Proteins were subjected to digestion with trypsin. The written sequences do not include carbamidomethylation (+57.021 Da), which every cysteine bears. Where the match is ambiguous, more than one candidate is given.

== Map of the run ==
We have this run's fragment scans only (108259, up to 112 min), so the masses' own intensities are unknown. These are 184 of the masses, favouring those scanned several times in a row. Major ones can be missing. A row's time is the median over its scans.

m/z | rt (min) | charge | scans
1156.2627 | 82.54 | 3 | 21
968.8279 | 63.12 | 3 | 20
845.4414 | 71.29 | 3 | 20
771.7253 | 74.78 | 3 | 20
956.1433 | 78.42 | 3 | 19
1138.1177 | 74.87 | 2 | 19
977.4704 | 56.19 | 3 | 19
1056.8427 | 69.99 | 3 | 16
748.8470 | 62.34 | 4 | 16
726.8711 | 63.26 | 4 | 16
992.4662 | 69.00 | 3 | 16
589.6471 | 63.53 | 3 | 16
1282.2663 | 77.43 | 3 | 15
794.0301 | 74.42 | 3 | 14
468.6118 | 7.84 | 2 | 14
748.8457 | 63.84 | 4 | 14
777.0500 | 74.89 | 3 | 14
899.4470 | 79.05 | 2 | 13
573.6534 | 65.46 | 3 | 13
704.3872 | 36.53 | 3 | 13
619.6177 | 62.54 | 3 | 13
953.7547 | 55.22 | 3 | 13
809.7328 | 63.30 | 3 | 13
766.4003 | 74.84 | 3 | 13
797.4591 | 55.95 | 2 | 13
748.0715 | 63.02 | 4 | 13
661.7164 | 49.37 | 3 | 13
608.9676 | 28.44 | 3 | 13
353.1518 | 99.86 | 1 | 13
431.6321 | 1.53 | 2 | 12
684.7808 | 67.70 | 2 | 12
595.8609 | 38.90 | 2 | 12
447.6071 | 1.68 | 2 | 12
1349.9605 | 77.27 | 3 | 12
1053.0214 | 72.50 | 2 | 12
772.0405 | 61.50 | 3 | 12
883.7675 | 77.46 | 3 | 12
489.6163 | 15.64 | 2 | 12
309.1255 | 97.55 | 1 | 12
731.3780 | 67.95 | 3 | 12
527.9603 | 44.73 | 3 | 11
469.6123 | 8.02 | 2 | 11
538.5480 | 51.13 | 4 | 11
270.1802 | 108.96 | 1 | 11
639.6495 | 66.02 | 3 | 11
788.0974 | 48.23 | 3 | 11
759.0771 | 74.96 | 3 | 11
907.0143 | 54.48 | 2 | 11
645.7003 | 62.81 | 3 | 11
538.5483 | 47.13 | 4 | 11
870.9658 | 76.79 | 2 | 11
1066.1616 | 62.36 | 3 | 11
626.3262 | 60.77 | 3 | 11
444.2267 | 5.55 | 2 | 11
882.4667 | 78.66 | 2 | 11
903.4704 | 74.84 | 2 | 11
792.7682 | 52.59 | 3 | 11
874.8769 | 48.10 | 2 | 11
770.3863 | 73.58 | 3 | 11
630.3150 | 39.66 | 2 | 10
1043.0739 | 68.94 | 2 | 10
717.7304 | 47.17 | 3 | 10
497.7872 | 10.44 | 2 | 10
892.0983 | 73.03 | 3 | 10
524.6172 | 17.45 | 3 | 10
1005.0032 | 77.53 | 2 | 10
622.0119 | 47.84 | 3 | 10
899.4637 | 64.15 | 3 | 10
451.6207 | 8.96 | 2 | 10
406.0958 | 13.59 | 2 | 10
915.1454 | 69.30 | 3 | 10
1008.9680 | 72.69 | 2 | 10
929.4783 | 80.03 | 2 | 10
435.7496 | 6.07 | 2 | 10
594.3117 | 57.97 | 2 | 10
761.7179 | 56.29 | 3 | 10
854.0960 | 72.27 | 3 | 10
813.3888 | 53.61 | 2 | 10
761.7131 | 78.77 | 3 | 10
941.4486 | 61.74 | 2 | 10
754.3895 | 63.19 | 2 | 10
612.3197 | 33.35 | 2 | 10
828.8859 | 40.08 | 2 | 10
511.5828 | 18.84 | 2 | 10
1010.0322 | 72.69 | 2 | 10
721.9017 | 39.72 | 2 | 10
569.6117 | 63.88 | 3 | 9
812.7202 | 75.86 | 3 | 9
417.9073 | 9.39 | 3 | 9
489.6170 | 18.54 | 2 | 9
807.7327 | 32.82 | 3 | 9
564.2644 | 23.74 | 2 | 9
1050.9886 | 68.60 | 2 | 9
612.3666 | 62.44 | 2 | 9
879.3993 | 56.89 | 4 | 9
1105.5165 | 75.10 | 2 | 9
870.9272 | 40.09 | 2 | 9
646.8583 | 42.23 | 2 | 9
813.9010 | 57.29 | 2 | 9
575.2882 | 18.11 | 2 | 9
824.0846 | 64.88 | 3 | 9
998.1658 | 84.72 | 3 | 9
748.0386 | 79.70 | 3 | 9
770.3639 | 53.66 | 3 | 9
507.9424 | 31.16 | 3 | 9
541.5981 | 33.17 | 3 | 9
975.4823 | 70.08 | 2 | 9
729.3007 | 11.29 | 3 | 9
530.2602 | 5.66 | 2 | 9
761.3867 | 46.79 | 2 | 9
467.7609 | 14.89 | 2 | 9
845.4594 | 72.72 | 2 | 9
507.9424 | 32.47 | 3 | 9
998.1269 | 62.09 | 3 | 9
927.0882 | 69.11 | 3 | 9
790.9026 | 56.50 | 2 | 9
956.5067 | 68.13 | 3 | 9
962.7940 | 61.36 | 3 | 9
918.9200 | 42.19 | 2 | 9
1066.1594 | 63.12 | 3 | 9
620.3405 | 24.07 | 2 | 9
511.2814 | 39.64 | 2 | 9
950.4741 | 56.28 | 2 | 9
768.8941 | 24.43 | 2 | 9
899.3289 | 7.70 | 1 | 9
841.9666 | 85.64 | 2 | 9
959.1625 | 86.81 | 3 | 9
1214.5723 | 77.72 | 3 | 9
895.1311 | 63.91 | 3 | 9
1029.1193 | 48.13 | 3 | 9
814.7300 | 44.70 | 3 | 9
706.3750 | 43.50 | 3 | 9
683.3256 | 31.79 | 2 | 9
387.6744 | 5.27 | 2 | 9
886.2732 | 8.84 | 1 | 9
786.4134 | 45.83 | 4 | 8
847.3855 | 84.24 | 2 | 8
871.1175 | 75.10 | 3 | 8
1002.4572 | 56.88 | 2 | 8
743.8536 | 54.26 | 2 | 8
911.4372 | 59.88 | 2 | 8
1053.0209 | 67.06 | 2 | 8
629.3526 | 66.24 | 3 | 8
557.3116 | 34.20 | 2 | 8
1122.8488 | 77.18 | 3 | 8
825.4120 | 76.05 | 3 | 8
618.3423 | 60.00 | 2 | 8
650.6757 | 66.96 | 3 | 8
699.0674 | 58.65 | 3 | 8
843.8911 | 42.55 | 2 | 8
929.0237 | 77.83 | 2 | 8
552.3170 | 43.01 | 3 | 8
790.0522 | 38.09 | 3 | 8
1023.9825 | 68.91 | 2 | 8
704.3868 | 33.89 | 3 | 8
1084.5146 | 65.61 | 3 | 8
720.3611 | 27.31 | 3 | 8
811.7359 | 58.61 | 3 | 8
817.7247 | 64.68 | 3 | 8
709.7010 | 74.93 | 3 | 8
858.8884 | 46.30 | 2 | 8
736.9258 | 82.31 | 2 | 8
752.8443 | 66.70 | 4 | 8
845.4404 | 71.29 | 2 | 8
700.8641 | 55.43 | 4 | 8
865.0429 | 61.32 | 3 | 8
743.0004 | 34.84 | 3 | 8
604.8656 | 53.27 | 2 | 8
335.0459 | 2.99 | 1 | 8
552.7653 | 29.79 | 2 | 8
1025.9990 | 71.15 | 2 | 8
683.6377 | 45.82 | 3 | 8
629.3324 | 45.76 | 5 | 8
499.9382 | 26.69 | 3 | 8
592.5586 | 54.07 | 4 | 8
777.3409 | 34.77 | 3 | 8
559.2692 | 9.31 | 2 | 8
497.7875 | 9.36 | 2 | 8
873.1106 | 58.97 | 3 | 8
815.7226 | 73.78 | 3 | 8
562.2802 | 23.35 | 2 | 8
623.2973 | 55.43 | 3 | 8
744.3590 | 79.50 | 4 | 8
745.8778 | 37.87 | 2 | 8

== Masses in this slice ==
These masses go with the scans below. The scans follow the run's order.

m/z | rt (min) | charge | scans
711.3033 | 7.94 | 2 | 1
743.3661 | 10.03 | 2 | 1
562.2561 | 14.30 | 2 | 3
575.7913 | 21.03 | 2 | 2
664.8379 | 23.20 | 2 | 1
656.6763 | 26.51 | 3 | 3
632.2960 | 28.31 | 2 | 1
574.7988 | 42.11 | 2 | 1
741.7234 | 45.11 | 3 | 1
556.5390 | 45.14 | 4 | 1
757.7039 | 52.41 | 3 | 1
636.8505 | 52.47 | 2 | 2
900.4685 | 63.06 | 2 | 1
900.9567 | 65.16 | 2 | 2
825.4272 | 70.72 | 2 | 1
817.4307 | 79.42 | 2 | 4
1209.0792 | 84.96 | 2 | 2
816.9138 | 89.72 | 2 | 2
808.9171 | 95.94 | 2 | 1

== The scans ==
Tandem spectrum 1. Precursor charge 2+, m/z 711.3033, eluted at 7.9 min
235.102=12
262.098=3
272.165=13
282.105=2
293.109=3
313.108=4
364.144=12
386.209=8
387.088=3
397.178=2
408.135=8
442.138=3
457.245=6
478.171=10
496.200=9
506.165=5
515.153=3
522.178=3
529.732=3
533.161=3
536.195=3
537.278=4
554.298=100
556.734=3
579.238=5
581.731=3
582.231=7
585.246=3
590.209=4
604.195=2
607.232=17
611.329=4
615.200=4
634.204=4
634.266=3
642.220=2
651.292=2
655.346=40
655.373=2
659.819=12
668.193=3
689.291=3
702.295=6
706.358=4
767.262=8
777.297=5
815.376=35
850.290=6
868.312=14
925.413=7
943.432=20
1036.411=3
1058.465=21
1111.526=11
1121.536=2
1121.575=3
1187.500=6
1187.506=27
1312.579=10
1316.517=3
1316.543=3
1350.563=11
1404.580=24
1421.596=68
Suggested sequence: AYEDQCTPANPR
Reliability: secure
Fragment assignments: 272.165 y2+, 386.209 y3+, 457.245 y4+, 554.298 y5+, 655.346 y6+, 815.376 y7+, 943.432 y8+, 1058.465 y9+, 529.732 y9++, 1187.506 y10+, 1350.563 y11+, 235.102 b2+, 364.144 b3+, 607.232 b5+, 767.262 b6+, 868.312 b7+, 1036.411 b9+, 537.278 y5-NH3+, 925.413 y8-H2O+, 585.246 y10-H2O++, 590.209 b5-NH3+, 850.290 b7-H2O+, 579.238 a5+, 702.295 precursor-H2O++, 1421.596 precursor+, 293.109 internal YE, 408.135 internal YED, 533.161 internal EDQC, 536.195 internal YEDQ

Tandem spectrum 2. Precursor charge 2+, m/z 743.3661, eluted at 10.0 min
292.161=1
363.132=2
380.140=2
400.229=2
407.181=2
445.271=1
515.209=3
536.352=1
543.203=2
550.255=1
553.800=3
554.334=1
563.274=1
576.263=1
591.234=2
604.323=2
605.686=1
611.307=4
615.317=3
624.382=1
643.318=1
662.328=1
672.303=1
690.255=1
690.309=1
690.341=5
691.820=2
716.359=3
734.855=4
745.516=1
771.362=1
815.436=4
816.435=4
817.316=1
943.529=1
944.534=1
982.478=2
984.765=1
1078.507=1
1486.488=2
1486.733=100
Suggested sequence: YTDYKVTNTPAGR
Reliability: secure
Fragment assignments: 400.229 y4+, 615.317 y6+, 716.359 y7+, 815.436 y8+, 943.529 y9+, 553.800 y10++, 611.307 y11++, 380.140 b3+, 543.203 b4+, 515.209 a4+, 734.855 precursor-NH3++, 816.435 y8+ 13C, 944.534 y9+ 13C

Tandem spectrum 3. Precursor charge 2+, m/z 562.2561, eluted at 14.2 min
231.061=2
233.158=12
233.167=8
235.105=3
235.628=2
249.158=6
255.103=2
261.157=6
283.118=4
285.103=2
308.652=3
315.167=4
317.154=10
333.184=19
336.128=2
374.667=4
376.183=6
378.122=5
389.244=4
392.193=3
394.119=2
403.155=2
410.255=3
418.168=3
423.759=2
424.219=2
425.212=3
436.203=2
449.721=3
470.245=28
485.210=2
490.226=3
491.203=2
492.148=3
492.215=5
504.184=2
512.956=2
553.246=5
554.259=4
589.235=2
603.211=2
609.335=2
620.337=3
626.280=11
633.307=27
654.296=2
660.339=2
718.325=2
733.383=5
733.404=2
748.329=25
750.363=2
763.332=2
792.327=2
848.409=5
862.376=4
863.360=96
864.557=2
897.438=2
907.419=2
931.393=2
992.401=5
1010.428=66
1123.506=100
Suggested sequence: LFDDYHASR
Reliability: secure
Fragment assignments: 333.184 y3+, 470.245 y4+, 235.628 y4++, 633.307 y5+, 317.154 y5++, 748.329 y6+, 374.667 y6++, 863.360 y7+, 1010.428 y8+, 261.157 b2+, 376.183 b3+, 491.203 b4+, 862.376 b7+, 992.401 y8-H2O+, 931.393 b8-H2O+, 233.167 a2+, 553.246 precursor-H2O++, 1123.506 precursor+, 231.061 internal DD, 394.119 internal DDY

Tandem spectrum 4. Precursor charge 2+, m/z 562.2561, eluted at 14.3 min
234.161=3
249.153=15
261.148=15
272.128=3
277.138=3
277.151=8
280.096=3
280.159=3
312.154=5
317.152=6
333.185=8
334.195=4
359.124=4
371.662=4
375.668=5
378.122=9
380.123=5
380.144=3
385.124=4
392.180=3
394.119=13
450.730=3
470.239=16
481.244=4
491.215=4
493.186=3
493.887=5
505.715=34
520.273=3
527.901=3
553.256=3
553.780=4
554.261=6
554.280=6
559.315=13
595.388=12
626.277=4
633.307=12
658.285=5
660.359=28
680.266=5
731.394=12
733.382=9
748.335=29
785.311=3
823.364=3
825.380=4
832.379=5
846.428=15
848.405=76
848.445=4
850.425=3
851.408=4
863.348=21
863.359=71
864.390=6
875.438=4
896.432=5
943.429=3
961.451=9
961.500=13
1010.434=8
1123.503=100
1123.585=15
Same precursor as scan 3 and at about the same time. Recurring here: that scan's b4+, y3+, y4+, y5+, y5++, y6+, y7+ and y8+.
Suggested sequence: LFDDYHASR
Reliability: secure
Fragment assignments: 333.185 y3+, 470.239 y4+, 633.307 y5+, 317.152 y5++, 748.335 y6+, 863.359 y7+, 1010.434 y8+, 505.715 y8++, 491.215 b4+, 553.256 precursor-H2O++, 1123.503 precursor+, 394.119 internal DDY

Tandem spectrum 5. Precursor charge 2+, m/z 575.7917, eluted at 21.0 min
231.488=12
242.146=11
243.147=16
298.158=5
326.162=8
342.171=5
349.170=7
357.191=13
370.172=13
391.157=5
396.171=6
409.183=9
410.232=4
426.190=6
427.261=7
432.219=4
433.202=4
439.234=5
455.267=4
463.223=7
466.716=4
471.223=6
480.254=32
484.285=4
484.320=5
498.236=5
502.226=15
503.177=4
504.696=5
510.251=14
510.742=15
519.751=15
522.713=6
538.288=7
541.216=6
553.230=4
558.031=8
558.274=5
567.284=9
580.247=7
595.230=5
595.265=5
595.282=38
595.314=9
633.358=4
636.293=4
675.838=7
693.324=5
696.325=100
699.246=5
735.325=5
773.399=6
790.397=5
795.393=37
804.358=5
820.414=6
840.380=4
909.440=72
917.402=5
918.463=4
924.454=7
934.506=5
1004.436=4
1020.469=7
Suggested sequence: IQNVTDASFR
Reliability: secure
Fragment assignments: 480.254 y4+, 595.282 y5+, 696.325 y6+, 795.393 y7+, 909.440 y8+, 242.146 b2+, 455.267 b4+, 463.223 y4-NH3+, 1020.469 y9-NH3+, 510.251 y9-H2O++, 510.742 y9-NH3++, 538.288 b5-H2O+, 427.261 a4+, 567.284 precursor-NH3++

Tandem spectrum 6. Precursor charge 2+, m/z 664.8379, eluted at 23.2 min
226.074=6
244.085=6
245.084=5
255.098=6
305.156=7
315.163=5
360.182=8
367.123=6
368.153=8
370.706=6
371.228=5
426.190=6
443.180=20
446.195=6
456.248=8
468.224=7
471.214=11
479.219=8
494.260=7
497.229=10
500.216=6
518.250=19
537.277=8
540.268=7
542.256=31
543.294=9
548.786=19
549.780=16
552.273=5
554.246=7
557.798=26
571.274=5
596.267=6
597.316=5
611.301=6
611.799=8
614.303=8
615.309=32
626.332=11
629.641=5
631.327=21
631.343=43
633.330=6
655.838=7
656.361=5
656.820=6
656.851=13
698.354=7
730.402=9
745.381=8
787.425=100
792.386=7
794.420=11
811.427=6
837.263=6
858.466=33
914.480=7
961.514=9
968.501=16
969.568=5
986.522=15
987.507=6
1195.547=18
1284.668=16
Suggested sequence: VDQQAGVIEDVR
Reliability: secure
Fragment assignments: 518.250 y4+, 631.343 y5+, 730.402 y6+, 787.425 y7+, 858.466 y8+, 986.522 y9+, 557.798 y10++, 615.309 y11++, 471.214 b4+, 542.256 b5+, 698.354 b7+, 811.427 b8+, 614.303 y5-NH3+, 968.501 y9-H2O+, 548.786 y10-H2O++, 794.420 b8-NH3+, 315.163 a3+, 655.838 precursor-H2O++

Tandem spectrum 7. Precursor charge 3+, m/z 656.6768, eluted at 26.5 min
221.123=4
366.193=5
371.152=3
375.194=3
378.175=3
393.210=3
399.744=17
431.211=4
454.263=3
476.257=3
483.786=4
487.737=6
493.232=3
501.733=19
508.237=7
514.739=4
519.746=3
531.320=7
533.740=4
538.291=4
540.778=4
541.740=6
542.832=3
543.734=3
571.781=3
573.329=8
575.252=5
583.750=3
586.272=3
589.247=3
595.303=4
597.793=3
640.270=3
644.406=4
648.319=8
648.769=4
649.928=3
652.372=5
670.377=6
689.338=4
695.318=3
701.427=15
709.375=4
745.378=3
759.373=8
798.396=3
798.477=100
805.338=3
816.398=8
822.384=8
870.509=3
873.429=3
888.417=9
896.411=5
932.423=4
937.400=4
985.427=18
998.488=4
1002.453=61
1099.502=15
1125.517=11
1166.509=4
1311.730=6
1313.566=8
Suggested sequence: ADGYRPVENPAPGIIDRK
Reliability: probable
Fragment assignments: 531.320 y4+, 644.406 y5+, 701.427 y6+, 798.477 y7+, 399.744 y7++, 483.786 y9++, 759.373 b7+, 888.417 b8+, 1002.453 b9+, 501.733 b9++, 1099.502 b10+, 985.427 b9-NH3+, 541.740 b10-NH3++, 652.372 internal PGIIDR

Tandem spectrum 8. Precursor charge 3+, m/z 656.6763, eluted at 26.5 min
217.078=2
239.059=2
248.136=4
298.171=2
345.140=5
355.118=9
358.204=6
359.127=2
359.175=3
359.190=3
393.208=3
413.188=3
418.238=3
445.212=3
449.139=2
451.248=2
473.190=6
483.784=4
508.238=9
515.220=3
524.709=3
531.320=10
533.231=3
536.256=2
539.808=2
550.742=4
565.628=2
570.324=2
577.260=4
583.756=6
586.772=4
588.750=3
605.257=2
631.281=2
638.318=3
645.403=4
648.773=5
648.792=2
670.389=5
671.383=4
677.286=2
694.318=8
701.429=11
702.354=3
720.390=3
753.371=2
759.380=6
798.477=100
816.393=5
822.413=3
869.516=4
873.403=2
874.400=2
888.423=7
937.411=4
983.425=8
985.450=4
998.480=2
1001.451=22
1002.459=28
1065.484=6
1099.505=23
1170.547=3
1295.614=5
The same precursor as scan 7 and at about the same time. The peaks in common include scan 7's b7+, b8+, b9+, b10+, y4+, y6+, y7+ and y9++.
Suggested sequence: ADGYRPVENPAPGIIDRK
Reliability: probable
Fragment assignments: 418.238 y3+, 531.320 y4+, 701.429 y6+, 798.477 y7+, 869.516 y8+, 483.784 y9++, 759.380 b7+, 888.423 b8+, 1002.459 b9+, 1099.505 b10+, 1170.547 b11+, 985.450 b9-NH3+, 577.260 b11-NH3++

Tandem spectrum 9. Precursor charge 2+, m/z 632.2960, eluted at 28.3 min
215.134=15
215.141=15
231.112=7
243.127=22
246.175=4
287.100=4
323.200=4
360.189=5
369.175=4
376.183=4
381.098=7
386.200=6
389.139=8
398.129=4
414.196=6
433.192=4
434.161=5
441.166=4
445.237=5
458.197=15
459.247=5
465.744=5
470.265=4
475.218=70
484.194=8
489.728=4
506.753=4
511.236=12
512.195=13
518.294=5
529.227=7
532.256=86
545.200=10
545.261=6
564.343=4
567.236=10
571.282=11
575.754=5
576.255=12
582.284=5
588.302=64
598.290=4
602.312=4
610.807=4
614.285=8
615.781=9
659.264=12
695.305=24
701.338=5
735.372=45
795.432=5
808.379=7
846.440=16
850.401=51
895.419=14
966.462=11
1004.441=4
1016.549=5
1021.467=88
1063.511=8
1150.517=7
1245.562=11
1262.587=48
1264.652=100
Suggested sequence: LEGNDFIDNAR
Reliability: secure
Fragment assignments: 475.218 y4+, 588.302 y5+, 735.372 y6+, 850.401 y7+, 1021.467 y9+, 511.236 y9++, 1150.517 y10+, 575.754 y10++, 414.196 b4+, 529.227 b5+, 458.197 y4-NH3+, 571.282 y5-NH3+, 1004.441 y9-NH3+, 567.236 y10-NH3++, 512.195 b5-NH3+, 659.264 b6-NH3+, 215.141 a2+, 386.200 a4+, 376.183 internal DFI, 434.161 internal GNDF

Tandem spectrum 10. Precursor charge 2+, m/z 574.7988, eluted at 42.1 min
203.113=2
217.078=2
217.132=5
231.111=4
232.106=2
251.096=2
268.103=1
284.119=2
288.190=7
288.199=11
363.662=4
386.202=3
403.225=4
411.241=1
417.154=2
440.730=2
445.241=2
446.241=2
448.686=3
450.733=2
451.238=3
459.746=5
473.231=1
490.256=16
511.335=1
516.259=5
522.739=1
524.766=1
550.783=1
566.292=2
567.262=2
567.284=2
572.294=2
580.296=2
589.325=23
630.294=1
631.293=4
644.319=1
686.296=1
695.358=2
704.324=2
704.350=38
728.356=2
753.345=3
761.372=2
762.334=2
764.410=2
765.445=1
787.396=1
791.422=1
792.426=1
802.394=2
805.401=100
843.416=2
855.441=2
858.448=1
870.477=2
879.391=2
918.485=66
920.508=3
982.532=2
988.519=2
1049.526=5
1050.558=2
Suggested sequence: VMITDVSDLR
Reliability: secure
Fragment assignments: 288.199 y2+, 403.225 y3+, 490.256 y4+, 589.325 y5+, 704.350 y6+, 805.401 y7+, 918.485 y8+, 459.746 y8++, 1049.526 y9+, 231.111 b2+, 445.241 b4+, 386.202 y3-NH3+, 473.231 y4-NH3+, 572.294 y5-NH3+, 787.396 y7-H2O+, 450.733 y8-H2O++, 451.238 y8-NH3++, 516.259 y9-H2O++, 728.356 b7-H2O+, 566.292 precursor-NH3++, 217.078 internal TD, 417.154 internal DVSD

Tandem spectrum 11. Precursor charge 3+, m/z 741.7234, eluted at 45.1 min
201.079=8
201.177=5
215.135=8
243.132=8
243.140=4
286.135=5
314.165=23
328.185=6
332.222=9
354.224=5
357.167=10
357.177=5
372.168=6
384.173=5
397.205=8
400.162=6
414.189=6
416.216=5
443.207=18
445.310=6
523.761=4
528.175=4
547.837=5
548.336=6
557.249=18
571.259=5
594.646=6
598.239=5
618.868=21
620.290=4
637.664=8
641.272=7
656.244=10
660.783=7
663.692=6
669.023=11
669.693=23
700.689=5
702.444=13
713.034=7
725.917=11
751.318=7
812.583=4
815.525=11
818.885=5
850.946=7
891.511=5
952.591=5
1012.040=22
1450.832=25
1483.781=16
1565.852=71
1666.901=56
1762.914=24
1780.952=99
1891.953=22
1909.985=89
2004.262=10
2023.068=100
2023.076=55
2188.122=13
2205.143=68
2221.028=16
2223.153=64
Suggested sequence: AELENTDDVAAAAHLGTVIGKK
Reliability: secure
Fragment assignments: 332.222 y3+, 445.310 y4+, 702.444 y7+, 815.525 y8+, 952.591 y9+, 547.837 y11++, 618.868 y13++, 1450.832 y15+, 725.917 y15++, 1565.852 y16+, 1666.901 y17+, 1780.952 y18+, 1909.985 y19+, 2023.076 y20+, 1012.040 y20++, 314.165 b3+, 443.207 b4+, 557.249 b5+, 1891.953 b19+, 1762.914 y18-H2O+, 641.272 b6-NH3+, 2223.153 precursor+, 243.132 internal EL, 286.135 internal DVA, 357.177 internal LEN, 548.336 y11++ 13C

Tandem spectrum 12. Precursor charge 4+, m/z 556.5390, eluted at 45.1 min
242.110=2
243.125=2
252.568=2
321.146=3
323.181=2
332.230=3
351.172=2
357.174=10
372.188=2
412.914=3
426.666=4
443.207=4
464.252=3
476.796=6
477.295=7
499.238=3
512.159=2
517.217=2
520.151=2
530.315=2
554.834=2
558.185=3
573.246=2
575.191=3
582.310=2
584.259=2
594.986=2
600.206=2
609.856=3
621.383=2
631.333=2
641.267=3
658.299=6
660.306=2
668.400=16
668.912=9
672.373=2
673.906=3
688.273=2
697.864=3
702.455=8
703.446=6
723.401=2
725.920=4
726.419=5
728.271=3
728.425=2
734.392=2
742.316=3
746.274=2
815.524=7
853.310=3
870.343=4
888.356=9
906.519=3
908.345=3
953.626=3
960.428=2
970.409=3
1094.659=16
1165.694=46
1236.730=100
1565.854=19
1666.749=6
Same neutral mass as scan 11, at another charge and at about the same time. Recurring here: that scan's b4+, y3+, y7+, y8+, y15++ and y16+.
Suggested sequence: AELENTDDVAAAAHLGTVIGKK
Reliability: secure
Fragment assignments: 332.230 y3+, 702.455 y7+, 815.524 y8+, 476.796 y9++, 1094.659 y11+, 1165.694 y12+, 1236.730 y13+, 412.914 y13+++, 668.400 y14++, 725.920 y15++, 1565.854 y16+, 443.207 b4+, 658.299 b6+, 888.356 b8+, 609.856 y13-H2O++, 641.267 b6-NH3+, 870.343 b8-H2O+, 970.409 b9-NH3+, 351.172 internal AAAH, 357.174 internal LEN, 477.295 y9++ 13C, 726.419 y15++ 13C

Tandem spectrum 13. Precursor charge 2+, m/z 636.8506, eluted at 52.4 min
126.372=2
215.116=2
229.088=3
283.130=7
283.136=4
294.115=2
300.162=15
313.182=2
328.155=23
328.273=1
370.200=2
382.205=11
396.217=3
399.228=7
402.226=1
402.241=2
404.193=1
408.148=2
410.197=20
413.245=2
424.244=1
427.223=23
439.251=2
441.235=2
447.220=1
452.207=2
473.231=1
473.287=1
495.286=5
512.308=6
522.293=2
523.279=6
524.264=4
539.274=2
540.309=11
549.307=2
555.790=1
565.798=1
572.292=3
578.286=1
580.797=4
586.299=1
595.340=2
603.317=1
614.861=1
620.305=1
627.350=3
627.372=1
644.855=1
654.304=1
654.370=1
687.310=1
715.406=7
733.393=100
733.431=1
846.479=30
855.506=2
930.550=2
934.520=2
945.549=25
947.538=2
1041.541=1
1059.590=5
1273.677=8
Suggested sequence: GGNVVIPSFAVGR
Reliability: probable
Fragment assignments: 402.241 y4+, 549.307 y5+, 733.393 y7+, 846.479 y8+, 945.549 y9+, 473.287 y9++, 229.088 b3+, 328.155 b4+, 427.223 b5+, 540.309 b6+, 215.116 y2-NH3+, 410.197 b5-NH3+, 522.293 b6-H2O+, 523.279 b6-NH3+, 300.162 a4+, 399.228 a5+, 313.182 internal NVV

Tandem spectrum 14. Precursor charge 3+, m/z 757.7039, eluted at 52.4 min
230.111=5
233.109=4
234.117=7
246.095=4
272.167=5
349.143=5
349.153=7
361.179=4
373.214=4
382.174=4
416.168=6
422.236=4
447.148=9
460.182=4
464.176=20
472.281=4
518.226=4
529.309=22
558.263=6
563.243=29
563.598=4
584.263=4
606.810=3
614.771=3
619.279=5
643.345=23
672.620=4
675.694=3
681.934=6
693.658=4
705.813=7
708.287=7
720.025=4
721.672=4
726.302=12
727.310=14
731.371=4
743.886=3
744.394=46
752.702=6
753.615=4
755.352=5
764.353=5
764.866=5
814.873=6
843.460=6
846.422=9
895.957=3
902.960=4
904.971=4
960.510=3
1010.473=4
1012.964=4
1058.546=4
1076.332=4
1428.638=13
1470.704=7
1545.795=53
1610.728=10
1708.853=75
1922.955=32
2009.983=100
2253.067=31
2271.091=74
Suggested sequence: NFSDVYPDKFTNVTNGVTPR
Reliability: secure
Fragment assignments: 272.167 y2+, 373.214 y3+, 472.281 y4+, 529.309 y5+, 643.345 y6+, 744.394 y7+, 843.460 y8+, 422.236 y8++, 1058.546 y10+, 1545.795 y14+, 1708.853 y15+, 1922.955 y17+, 2009.983 y18+, 349.153 b3+, 464.176 b4+, 563.243 b5+, 726.302 b6+, 1428.638 b12+, 764.353 b13++, 814.873 b14++, 846.422 y15-NH3++, 895.957 y16-NH3++, 447.148 b4-NH3+, 708.287 b6-H2O+, 705.813 b12-H2O++, 755.352 b13-H2O++, 1610.728 b14-H2O+, 2271.091 precursor+

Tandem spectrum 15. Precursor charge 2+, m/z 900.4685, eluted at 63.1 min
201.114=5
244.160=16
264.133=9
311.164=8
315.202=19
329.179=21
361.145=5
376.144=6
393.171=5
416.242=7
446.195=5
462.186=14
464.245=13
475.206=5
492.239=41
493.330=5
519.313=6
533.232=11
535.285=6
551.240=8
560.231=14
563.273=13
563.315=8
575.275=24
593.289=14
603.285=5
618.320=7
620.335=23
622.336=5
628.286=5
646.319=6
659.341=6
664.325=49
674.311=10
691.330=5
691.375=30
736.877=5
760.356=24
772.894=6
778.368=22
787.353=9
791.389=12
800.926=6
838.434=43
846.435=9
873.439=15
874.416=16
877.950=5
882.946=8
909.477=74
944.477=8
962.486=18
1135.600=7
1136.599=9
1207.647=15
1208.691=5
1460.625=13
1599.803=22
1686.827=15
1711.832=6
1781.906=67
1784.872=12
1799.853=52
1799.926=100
Suggested sequence: LSQYTANIAFAGFTAPK
Reliability: secure
Fragment assignments: 244.160 y2+, 315.202 y3+, 563.315 y5+, 620.335 y6+, 691.375 y7+, 838.434 y8+, 909.477 y9+, 1136.599 y11+, 1207.647 y12+, 1599.803 y15+, 1686.827 y16+, 329.179 b3+, 492.239 b4+, 593.289 b5+, 664.325 b6+, 778.368 b7+, 962.486 b9+, 575.275 b5-H2O+, 646.319 b6-H2O+, 760.356 b7-H2O+, 873.439 b8-H2O+, 874.416 b8-NH3+, 944.477 b9-H2O+, 464.245 a4+, 1799.926 precursor+, 393.171 internal QYT

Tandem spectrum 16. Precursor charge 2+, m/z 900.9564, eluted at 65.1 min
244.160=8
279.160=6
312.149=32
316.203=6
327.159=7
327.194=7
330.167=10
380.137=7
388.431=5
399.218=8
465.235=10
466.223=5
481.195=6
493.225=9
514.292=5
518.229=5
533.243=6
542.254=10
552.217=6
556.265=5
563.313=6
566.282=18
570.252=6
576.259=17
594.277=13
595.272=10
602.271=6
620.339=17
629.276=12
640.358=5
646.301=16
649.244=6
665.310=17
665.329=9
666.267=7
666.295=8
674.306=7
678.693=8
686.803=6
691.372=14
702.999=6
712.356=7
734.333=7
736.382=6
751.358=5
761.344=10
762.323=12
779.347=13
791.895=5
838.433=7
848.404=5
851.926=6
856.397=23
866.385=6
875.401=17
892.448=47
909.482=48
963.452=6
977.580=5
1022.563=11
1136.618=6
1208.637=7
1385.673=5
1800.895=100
Compared with scan 15, this peptide measures about 0.98 Da heavier. Recurring here: that scan's y5+, y6+, y7+, y8+, y9+ and y11+. Moved by the same mass: scan 15's b4+ to 493.225, b5+ to 594.277, b6+ to 665.310, b7+ to 779.347.
Suggested sequence: LSQ[Deamidated]YTANIAFAGFTAPK
Reliability: probable
Fragment assignments: 563.313 y5+, 620.339 y6+, 691.372 y7+, 838.433 y8+, 909.482 y9+, 1022.563 y10+, 1136.618 y11+, 736.382 y14++, 330.167 b3+, 493.225 b4+, 594.277 b5+, 665.310 b6+, 779.347 b7+, 892.448 b8+, 1385.673 b13+, 399.218 y4-NH3+, 791.895 y15-H2O++, 576.259 b5-H2O+, 761.344 b7-H2O+, 762.323 b7-NH3+, 875.401 b8-NH3+, 465.235 a4+, 566.282 a5+, 751.358 a7+, 481.195 internal SQ[Deamidated]YT

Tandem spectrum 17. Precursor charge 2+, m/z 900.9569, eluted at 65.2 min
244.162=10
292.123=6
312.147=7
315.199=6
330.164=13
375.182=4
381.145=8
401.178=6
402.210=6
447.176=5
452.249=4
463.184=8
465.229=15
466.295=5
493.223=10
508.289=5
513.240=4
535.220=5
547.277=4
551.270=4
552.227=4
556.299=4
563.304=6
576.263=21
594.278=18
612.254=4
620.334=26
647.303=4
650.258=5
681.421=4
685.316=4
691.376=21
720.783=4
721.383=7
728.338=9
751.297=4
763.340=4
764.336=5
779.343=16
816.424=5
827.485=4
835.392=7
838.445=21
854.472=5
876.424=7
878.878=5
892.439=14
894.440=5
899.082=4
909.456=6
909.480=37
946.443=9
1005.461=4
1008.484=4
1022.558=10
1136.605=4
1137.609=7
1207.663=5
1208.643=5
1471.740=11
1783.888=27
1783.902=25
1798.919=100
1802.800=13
The same precursor as scan 16 and at about the same time. Recurring here: that scan's b7+, b8+, y6+, y7+, y8+, y9+, y10+ and y11+.
Suggested sequence: LSQ[Deamidated]YTANIAFAGFTAPK
Reliability: probable
Fragment assignments: 244.162 y2+, 315.199 y3+, 620.334 y6+, 691.376 y7+, 838.445 y8+, 909.480 y9+, 1022.558 y10+, 1136.605 y11+, 1207.663 y12+, 1471.740 y14+, 330.164 b3+, 493.223 b4+, 594.278 b5+, 779.343 b7+, 892.439 b8+, 576.263 b5-H2O+, 647.303 b6-H2O+, 946.443 b9-NH3+, 465.229 a4+

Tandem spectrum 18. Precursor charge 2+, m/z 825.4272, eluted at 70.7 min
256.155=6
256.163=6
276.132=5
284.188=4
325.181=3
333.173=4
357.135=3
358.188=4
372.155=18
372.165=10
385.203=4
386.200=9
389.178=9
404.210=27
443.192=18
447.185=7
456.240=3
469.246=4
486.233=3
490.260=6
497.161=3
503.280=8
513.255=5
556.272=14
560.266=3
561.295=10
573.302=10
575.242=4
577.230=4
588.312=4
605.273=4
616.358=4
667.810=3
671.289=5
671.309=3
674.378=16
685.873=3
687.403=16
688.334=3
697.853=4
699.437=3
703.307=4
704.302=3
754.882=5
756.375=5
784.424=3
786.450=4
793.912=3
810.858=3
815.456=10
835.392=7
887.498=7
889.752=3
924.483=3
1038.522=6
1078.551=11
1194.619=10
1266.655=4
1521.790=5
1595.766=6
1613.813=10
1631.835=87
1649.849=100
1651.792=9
Suggested sequence: QLM[Oxidation]ALDFQALVAGEK
Reliability: secure
Fragment assignments: 333.173 y3+, 404.210 y4+, 503.280 y5+, 616.358 y6+, 687.403 y7+, 815.456 y8+, 1521.790 y14+, 389.178 b3+, 573.302 b5+, 688.334 b6+, 835.392 b7+, 386.200 y4-H2O+, 372.155 b3-NH3+, 443.192 b4-NH3+, 556.272 b5-NH3+, 671.309 b6-NH3+, 1649.849 precursor+, 447.185 internal M[Oxidation]ALD

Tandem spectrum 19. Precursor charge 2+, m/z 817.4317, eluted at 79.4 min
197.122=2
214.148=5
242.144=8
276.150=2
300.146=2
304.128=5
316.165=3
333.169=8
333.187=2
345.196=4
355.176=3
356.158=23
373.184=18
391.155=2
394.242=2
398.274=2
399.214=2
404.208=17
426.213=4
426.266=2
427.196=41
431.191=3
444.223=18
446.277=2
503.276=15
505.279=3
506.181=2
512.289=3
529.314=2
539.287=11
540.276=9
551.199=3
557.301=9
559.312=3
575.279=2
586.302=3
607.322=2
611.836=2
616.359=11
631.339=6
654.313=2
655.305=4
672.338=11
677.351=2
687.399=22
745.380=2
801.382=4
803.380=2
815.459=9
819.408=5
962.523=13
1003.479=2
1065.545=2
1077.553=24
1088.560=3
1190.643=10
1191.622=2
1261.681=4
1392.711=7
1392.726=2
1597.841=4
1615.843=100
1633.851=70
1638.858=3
Compared with scan 18, this peptide measures about 15.99 Da lighter. Recurring here: scan 18's y3+, y4+, y5+, y6+, y7+ and y8+. Shifted by that mass: scan 18's b3+ to 373.184, b5+ to 557.301, b6+ to 672.338, b7+ to 819.408.
Suggested sequence: QLMALDFQALVAGEK
Reliability: secure
Fragment assignments: 276.150 y2+, 333.169 y3+, 404.208 y4+, 503.276 y5+, 616.359 y6+, 687.399 y7+, 815.459 y8+, 962.523 y9+, 1077.553 y10+, 539.287 y10++, 1190.643 y11+, 1261.681 y12+, 631.339 y12++, 1392.726 y13+, 242.144 b2+, 373.184 b3+, 444.223 b4+, 557.301 b5+, 672.338 b6+, 819.408 b7+, 355.176 b3-H2O+, 356.158 b3-NH3+, 426.213 b4-H2O+, 427.196 b4-NH3+, 540.276 b5-NH3+, 654.313 b6-H2O+, 655.305 b6-NH3+, 801.382 b7-H2O+, 345.196 a3+, 529.314 a5+, 1633.851 precursor+, 316.165 internal LMA, 431.191 internal MALD

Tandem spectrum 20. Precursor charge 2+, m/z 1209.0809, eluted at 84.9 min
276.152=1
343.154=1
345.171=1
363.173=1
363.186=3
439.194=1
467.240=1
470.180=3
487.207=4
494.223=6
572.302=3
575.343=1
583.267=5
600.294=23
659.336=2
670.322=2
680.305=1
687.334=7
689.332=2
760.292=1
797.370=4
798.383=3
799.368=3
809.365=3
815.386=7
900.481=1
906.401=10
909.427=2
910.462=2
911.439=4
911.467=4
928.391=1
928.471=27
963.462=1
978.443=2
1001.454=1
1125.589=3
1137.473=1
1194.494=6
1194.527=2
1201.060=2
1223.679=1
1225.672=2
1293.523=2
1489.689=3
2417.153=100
Suggested sequence: DSGLNISQLPVVGCAPEWMSEK
Reliability: secure
Fragment assignments: 276.152 y2+, 363.186 y3+, 494.223 y4+, 680.305 y5+, 809.365 y6+, 906.401 y7+, 1137.473 y9+, 1194.494 y10+, 1489.689 y13+, 909.427 y16++, 487.207 b5+, 600.294 b6+, 687.334 b7+, 815.386 b8+, 928.471 b9+, 1223.679 b12+, 345.171 y3-H2O+, 470.180 b5-NH3+, 583.267 b6-NH3+, 797.370 b8-H2O+, 910.462 b9-H2O+, 911.439 b9-NH3+, 572.302 a6+, 659.336 a7+, 900.481 a9+, 2417.153 precursor+, 760.292 internal PEWMSE

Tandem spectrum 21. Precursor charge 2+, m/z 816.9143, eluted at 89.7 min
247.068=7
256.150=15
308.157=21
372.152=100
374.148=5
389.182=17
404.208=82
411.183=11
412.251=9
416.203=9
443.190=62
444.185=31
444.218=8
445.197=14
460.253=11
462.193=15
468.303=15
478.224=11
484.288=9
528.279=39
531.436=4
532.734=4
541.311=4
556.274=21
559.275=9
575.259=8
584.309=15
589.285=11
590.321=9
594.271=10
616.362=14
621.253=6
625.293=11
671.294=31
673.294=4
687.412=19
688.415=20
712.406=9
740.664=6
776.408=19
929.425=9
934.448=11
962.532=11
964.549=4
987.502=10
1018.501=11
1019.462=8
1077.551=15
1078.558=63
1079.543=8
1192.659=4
Compared with scan 18, the neutral mass is about 17.03 Da lighter. Shared peaks include that scan's y4+, y6+ and y7+. Moved by the same mass: that scan's b3+ to 372.152, b5+ to 556.274, b6+ to 671.294.
Suggested sequence: [Gln->pyro-Glu]-QLM[Oxidation]ALDFQALVAGEK
Reliability: secure
Fragment assignments: 404.208 y4+, 616.362 y6+, 687.412 y7+, 962.532 y9+, 1077.551 y10+, 372.152 b3+, 443.190 b4+, 556.274 b5+, 671.294 b6+, 308.157 b3-CH4SO+, 929.425 b8-NH3+, 528.279 a5+, 412.251 internal QALV, 460.253 internal FQAL, 462.193 internal DFQA

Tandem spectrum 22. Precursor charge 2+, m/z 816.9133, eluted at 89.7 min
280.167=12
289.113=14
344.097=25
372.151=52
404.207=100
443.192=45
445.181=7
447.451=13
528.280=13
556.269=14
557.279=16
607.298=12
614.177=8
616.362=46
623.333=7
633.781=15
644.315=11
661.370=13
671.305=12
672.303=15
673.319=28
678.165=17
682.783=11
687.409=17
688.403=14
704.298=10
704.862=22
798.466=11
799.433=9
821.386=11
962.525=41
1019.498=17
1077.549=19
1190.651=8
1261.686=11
Same precursor as scan 21 and at about the same time. Recurring here: that scan's b4+, b6+, y4+, y6+, y7+, y9+ and y10+.
Suggested sequence: [Gln->pyro-Glu]-QLM[Oxidation]ALDFQALVAGEK
Reliability: secure
Fragment assignments: 404.207 y4+, 616.362 y6+, 687.409 y7+, 962.525 y9+, 1077.549 y10+, 1190.651 y11+, 1261.686 y12+, 704.862 y13++, 443.192 b4+, 671.305 b6+

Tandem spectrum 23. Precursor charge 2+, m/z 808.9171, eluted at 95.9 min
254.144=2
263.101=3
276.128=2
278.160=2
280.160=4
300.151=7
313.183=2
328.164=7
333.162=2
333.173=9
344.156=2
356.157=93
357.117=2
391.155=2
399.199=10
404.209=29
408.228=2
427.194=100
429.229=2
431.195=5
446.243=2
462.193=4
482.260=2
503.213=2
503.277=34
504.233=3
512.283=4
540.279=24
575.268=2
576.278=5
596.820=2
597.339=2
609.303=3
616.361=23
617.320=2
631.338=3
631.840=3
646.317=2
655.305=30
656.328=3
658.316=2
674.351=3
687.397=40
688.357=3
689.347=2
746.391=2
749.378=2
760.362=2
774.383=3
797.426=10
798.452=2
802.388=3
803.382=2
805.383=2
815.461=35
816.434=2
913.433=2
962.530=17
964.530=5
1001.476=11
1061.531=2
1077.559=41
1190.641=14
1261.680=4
Relative to scan 22, the neutral mass is about 15.99 Da lighter. Recurring here: that scan's y4+, y6+, y7+, y9+, y10+, y11+ and y12+. Shifted by that mass: scan 22's b4+ to 427.194, b6+ to 655.305.
Suggested sequence: [Gln->pyro-Glu]-QLMALDFQALVAGEK
Reliability: secure
Fragment assignments: 333.173 y3+, 404.209 y4+, 503.277 y5+, 616.361 y6+, 687.397 y7+, 815.461 y8+, 408.228 y8++, 962.530 y9+, 1077.559 y10+, 1190.641 y11+, 1261.680 y12+, 631.338 y12++, 356.157 b3+, 427.194 b4+, 540.279 b5+, 655.305 b6+, 802.388 b7+, 1001.476 b9+, 688.357 y13-NH3++, 328.164 a3+, 399.199 a4+, 512.283 a5+, 774.383 a7+, 263.101 internal DF, 300.151 internal ALD, 313.183 internal QAL, 391.155 internal DFQ, 431.195 internal MALD, 462.193 internal DFQA, 631.840 y12++ 13C

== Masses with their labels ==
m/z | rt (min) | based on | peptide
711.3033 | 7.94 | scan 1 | AYEDQCTPANPR
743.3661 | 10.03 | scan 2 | YTDYKVTNTPAGR
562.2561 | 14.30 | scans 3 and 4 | LFDDYHASR
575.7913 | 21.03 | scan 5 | IQNVTDASFR
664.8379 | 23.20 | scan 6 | VDQQAGVIEDVR
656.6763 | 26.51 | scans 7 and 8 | ADGYRPVENPAPGIIDRK
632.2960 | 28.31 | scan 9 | LEGNDFIDNAR
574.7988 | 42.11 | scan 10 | VMITDVSDLR
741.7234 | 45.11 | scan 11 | AELENTDDVAAAAHLGTVIGKK
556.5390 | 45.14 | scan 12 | AELENTDDVAAAAHLGTVIGKK
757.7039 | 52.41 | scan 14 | NFSDVYPDKFTNVTNGVTPR
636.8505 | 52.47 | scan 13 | GGNVVIPSFAVGR
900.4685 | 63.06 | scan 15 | LSQYTANIAFAGFTAPK
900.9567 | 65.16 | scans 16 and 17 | LSQ[Deamidated]YTANIAFAGFTAPK
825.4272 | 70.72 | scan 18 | QLM[Oxidation]ALDFQALVAGEK
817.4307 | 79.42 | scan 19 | QLMALDFQALVAGEK
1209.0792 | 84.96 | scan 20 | DSGLNISQLPVVGCAPEWMSEK
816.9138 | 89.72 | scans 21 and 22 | [Gln->pyro-Glu]-QLM[Oxidation]ALDFQALVAGEK
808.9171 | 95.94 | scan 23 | [Gln->pyro-Glu]-QLMALDFQALVAGEK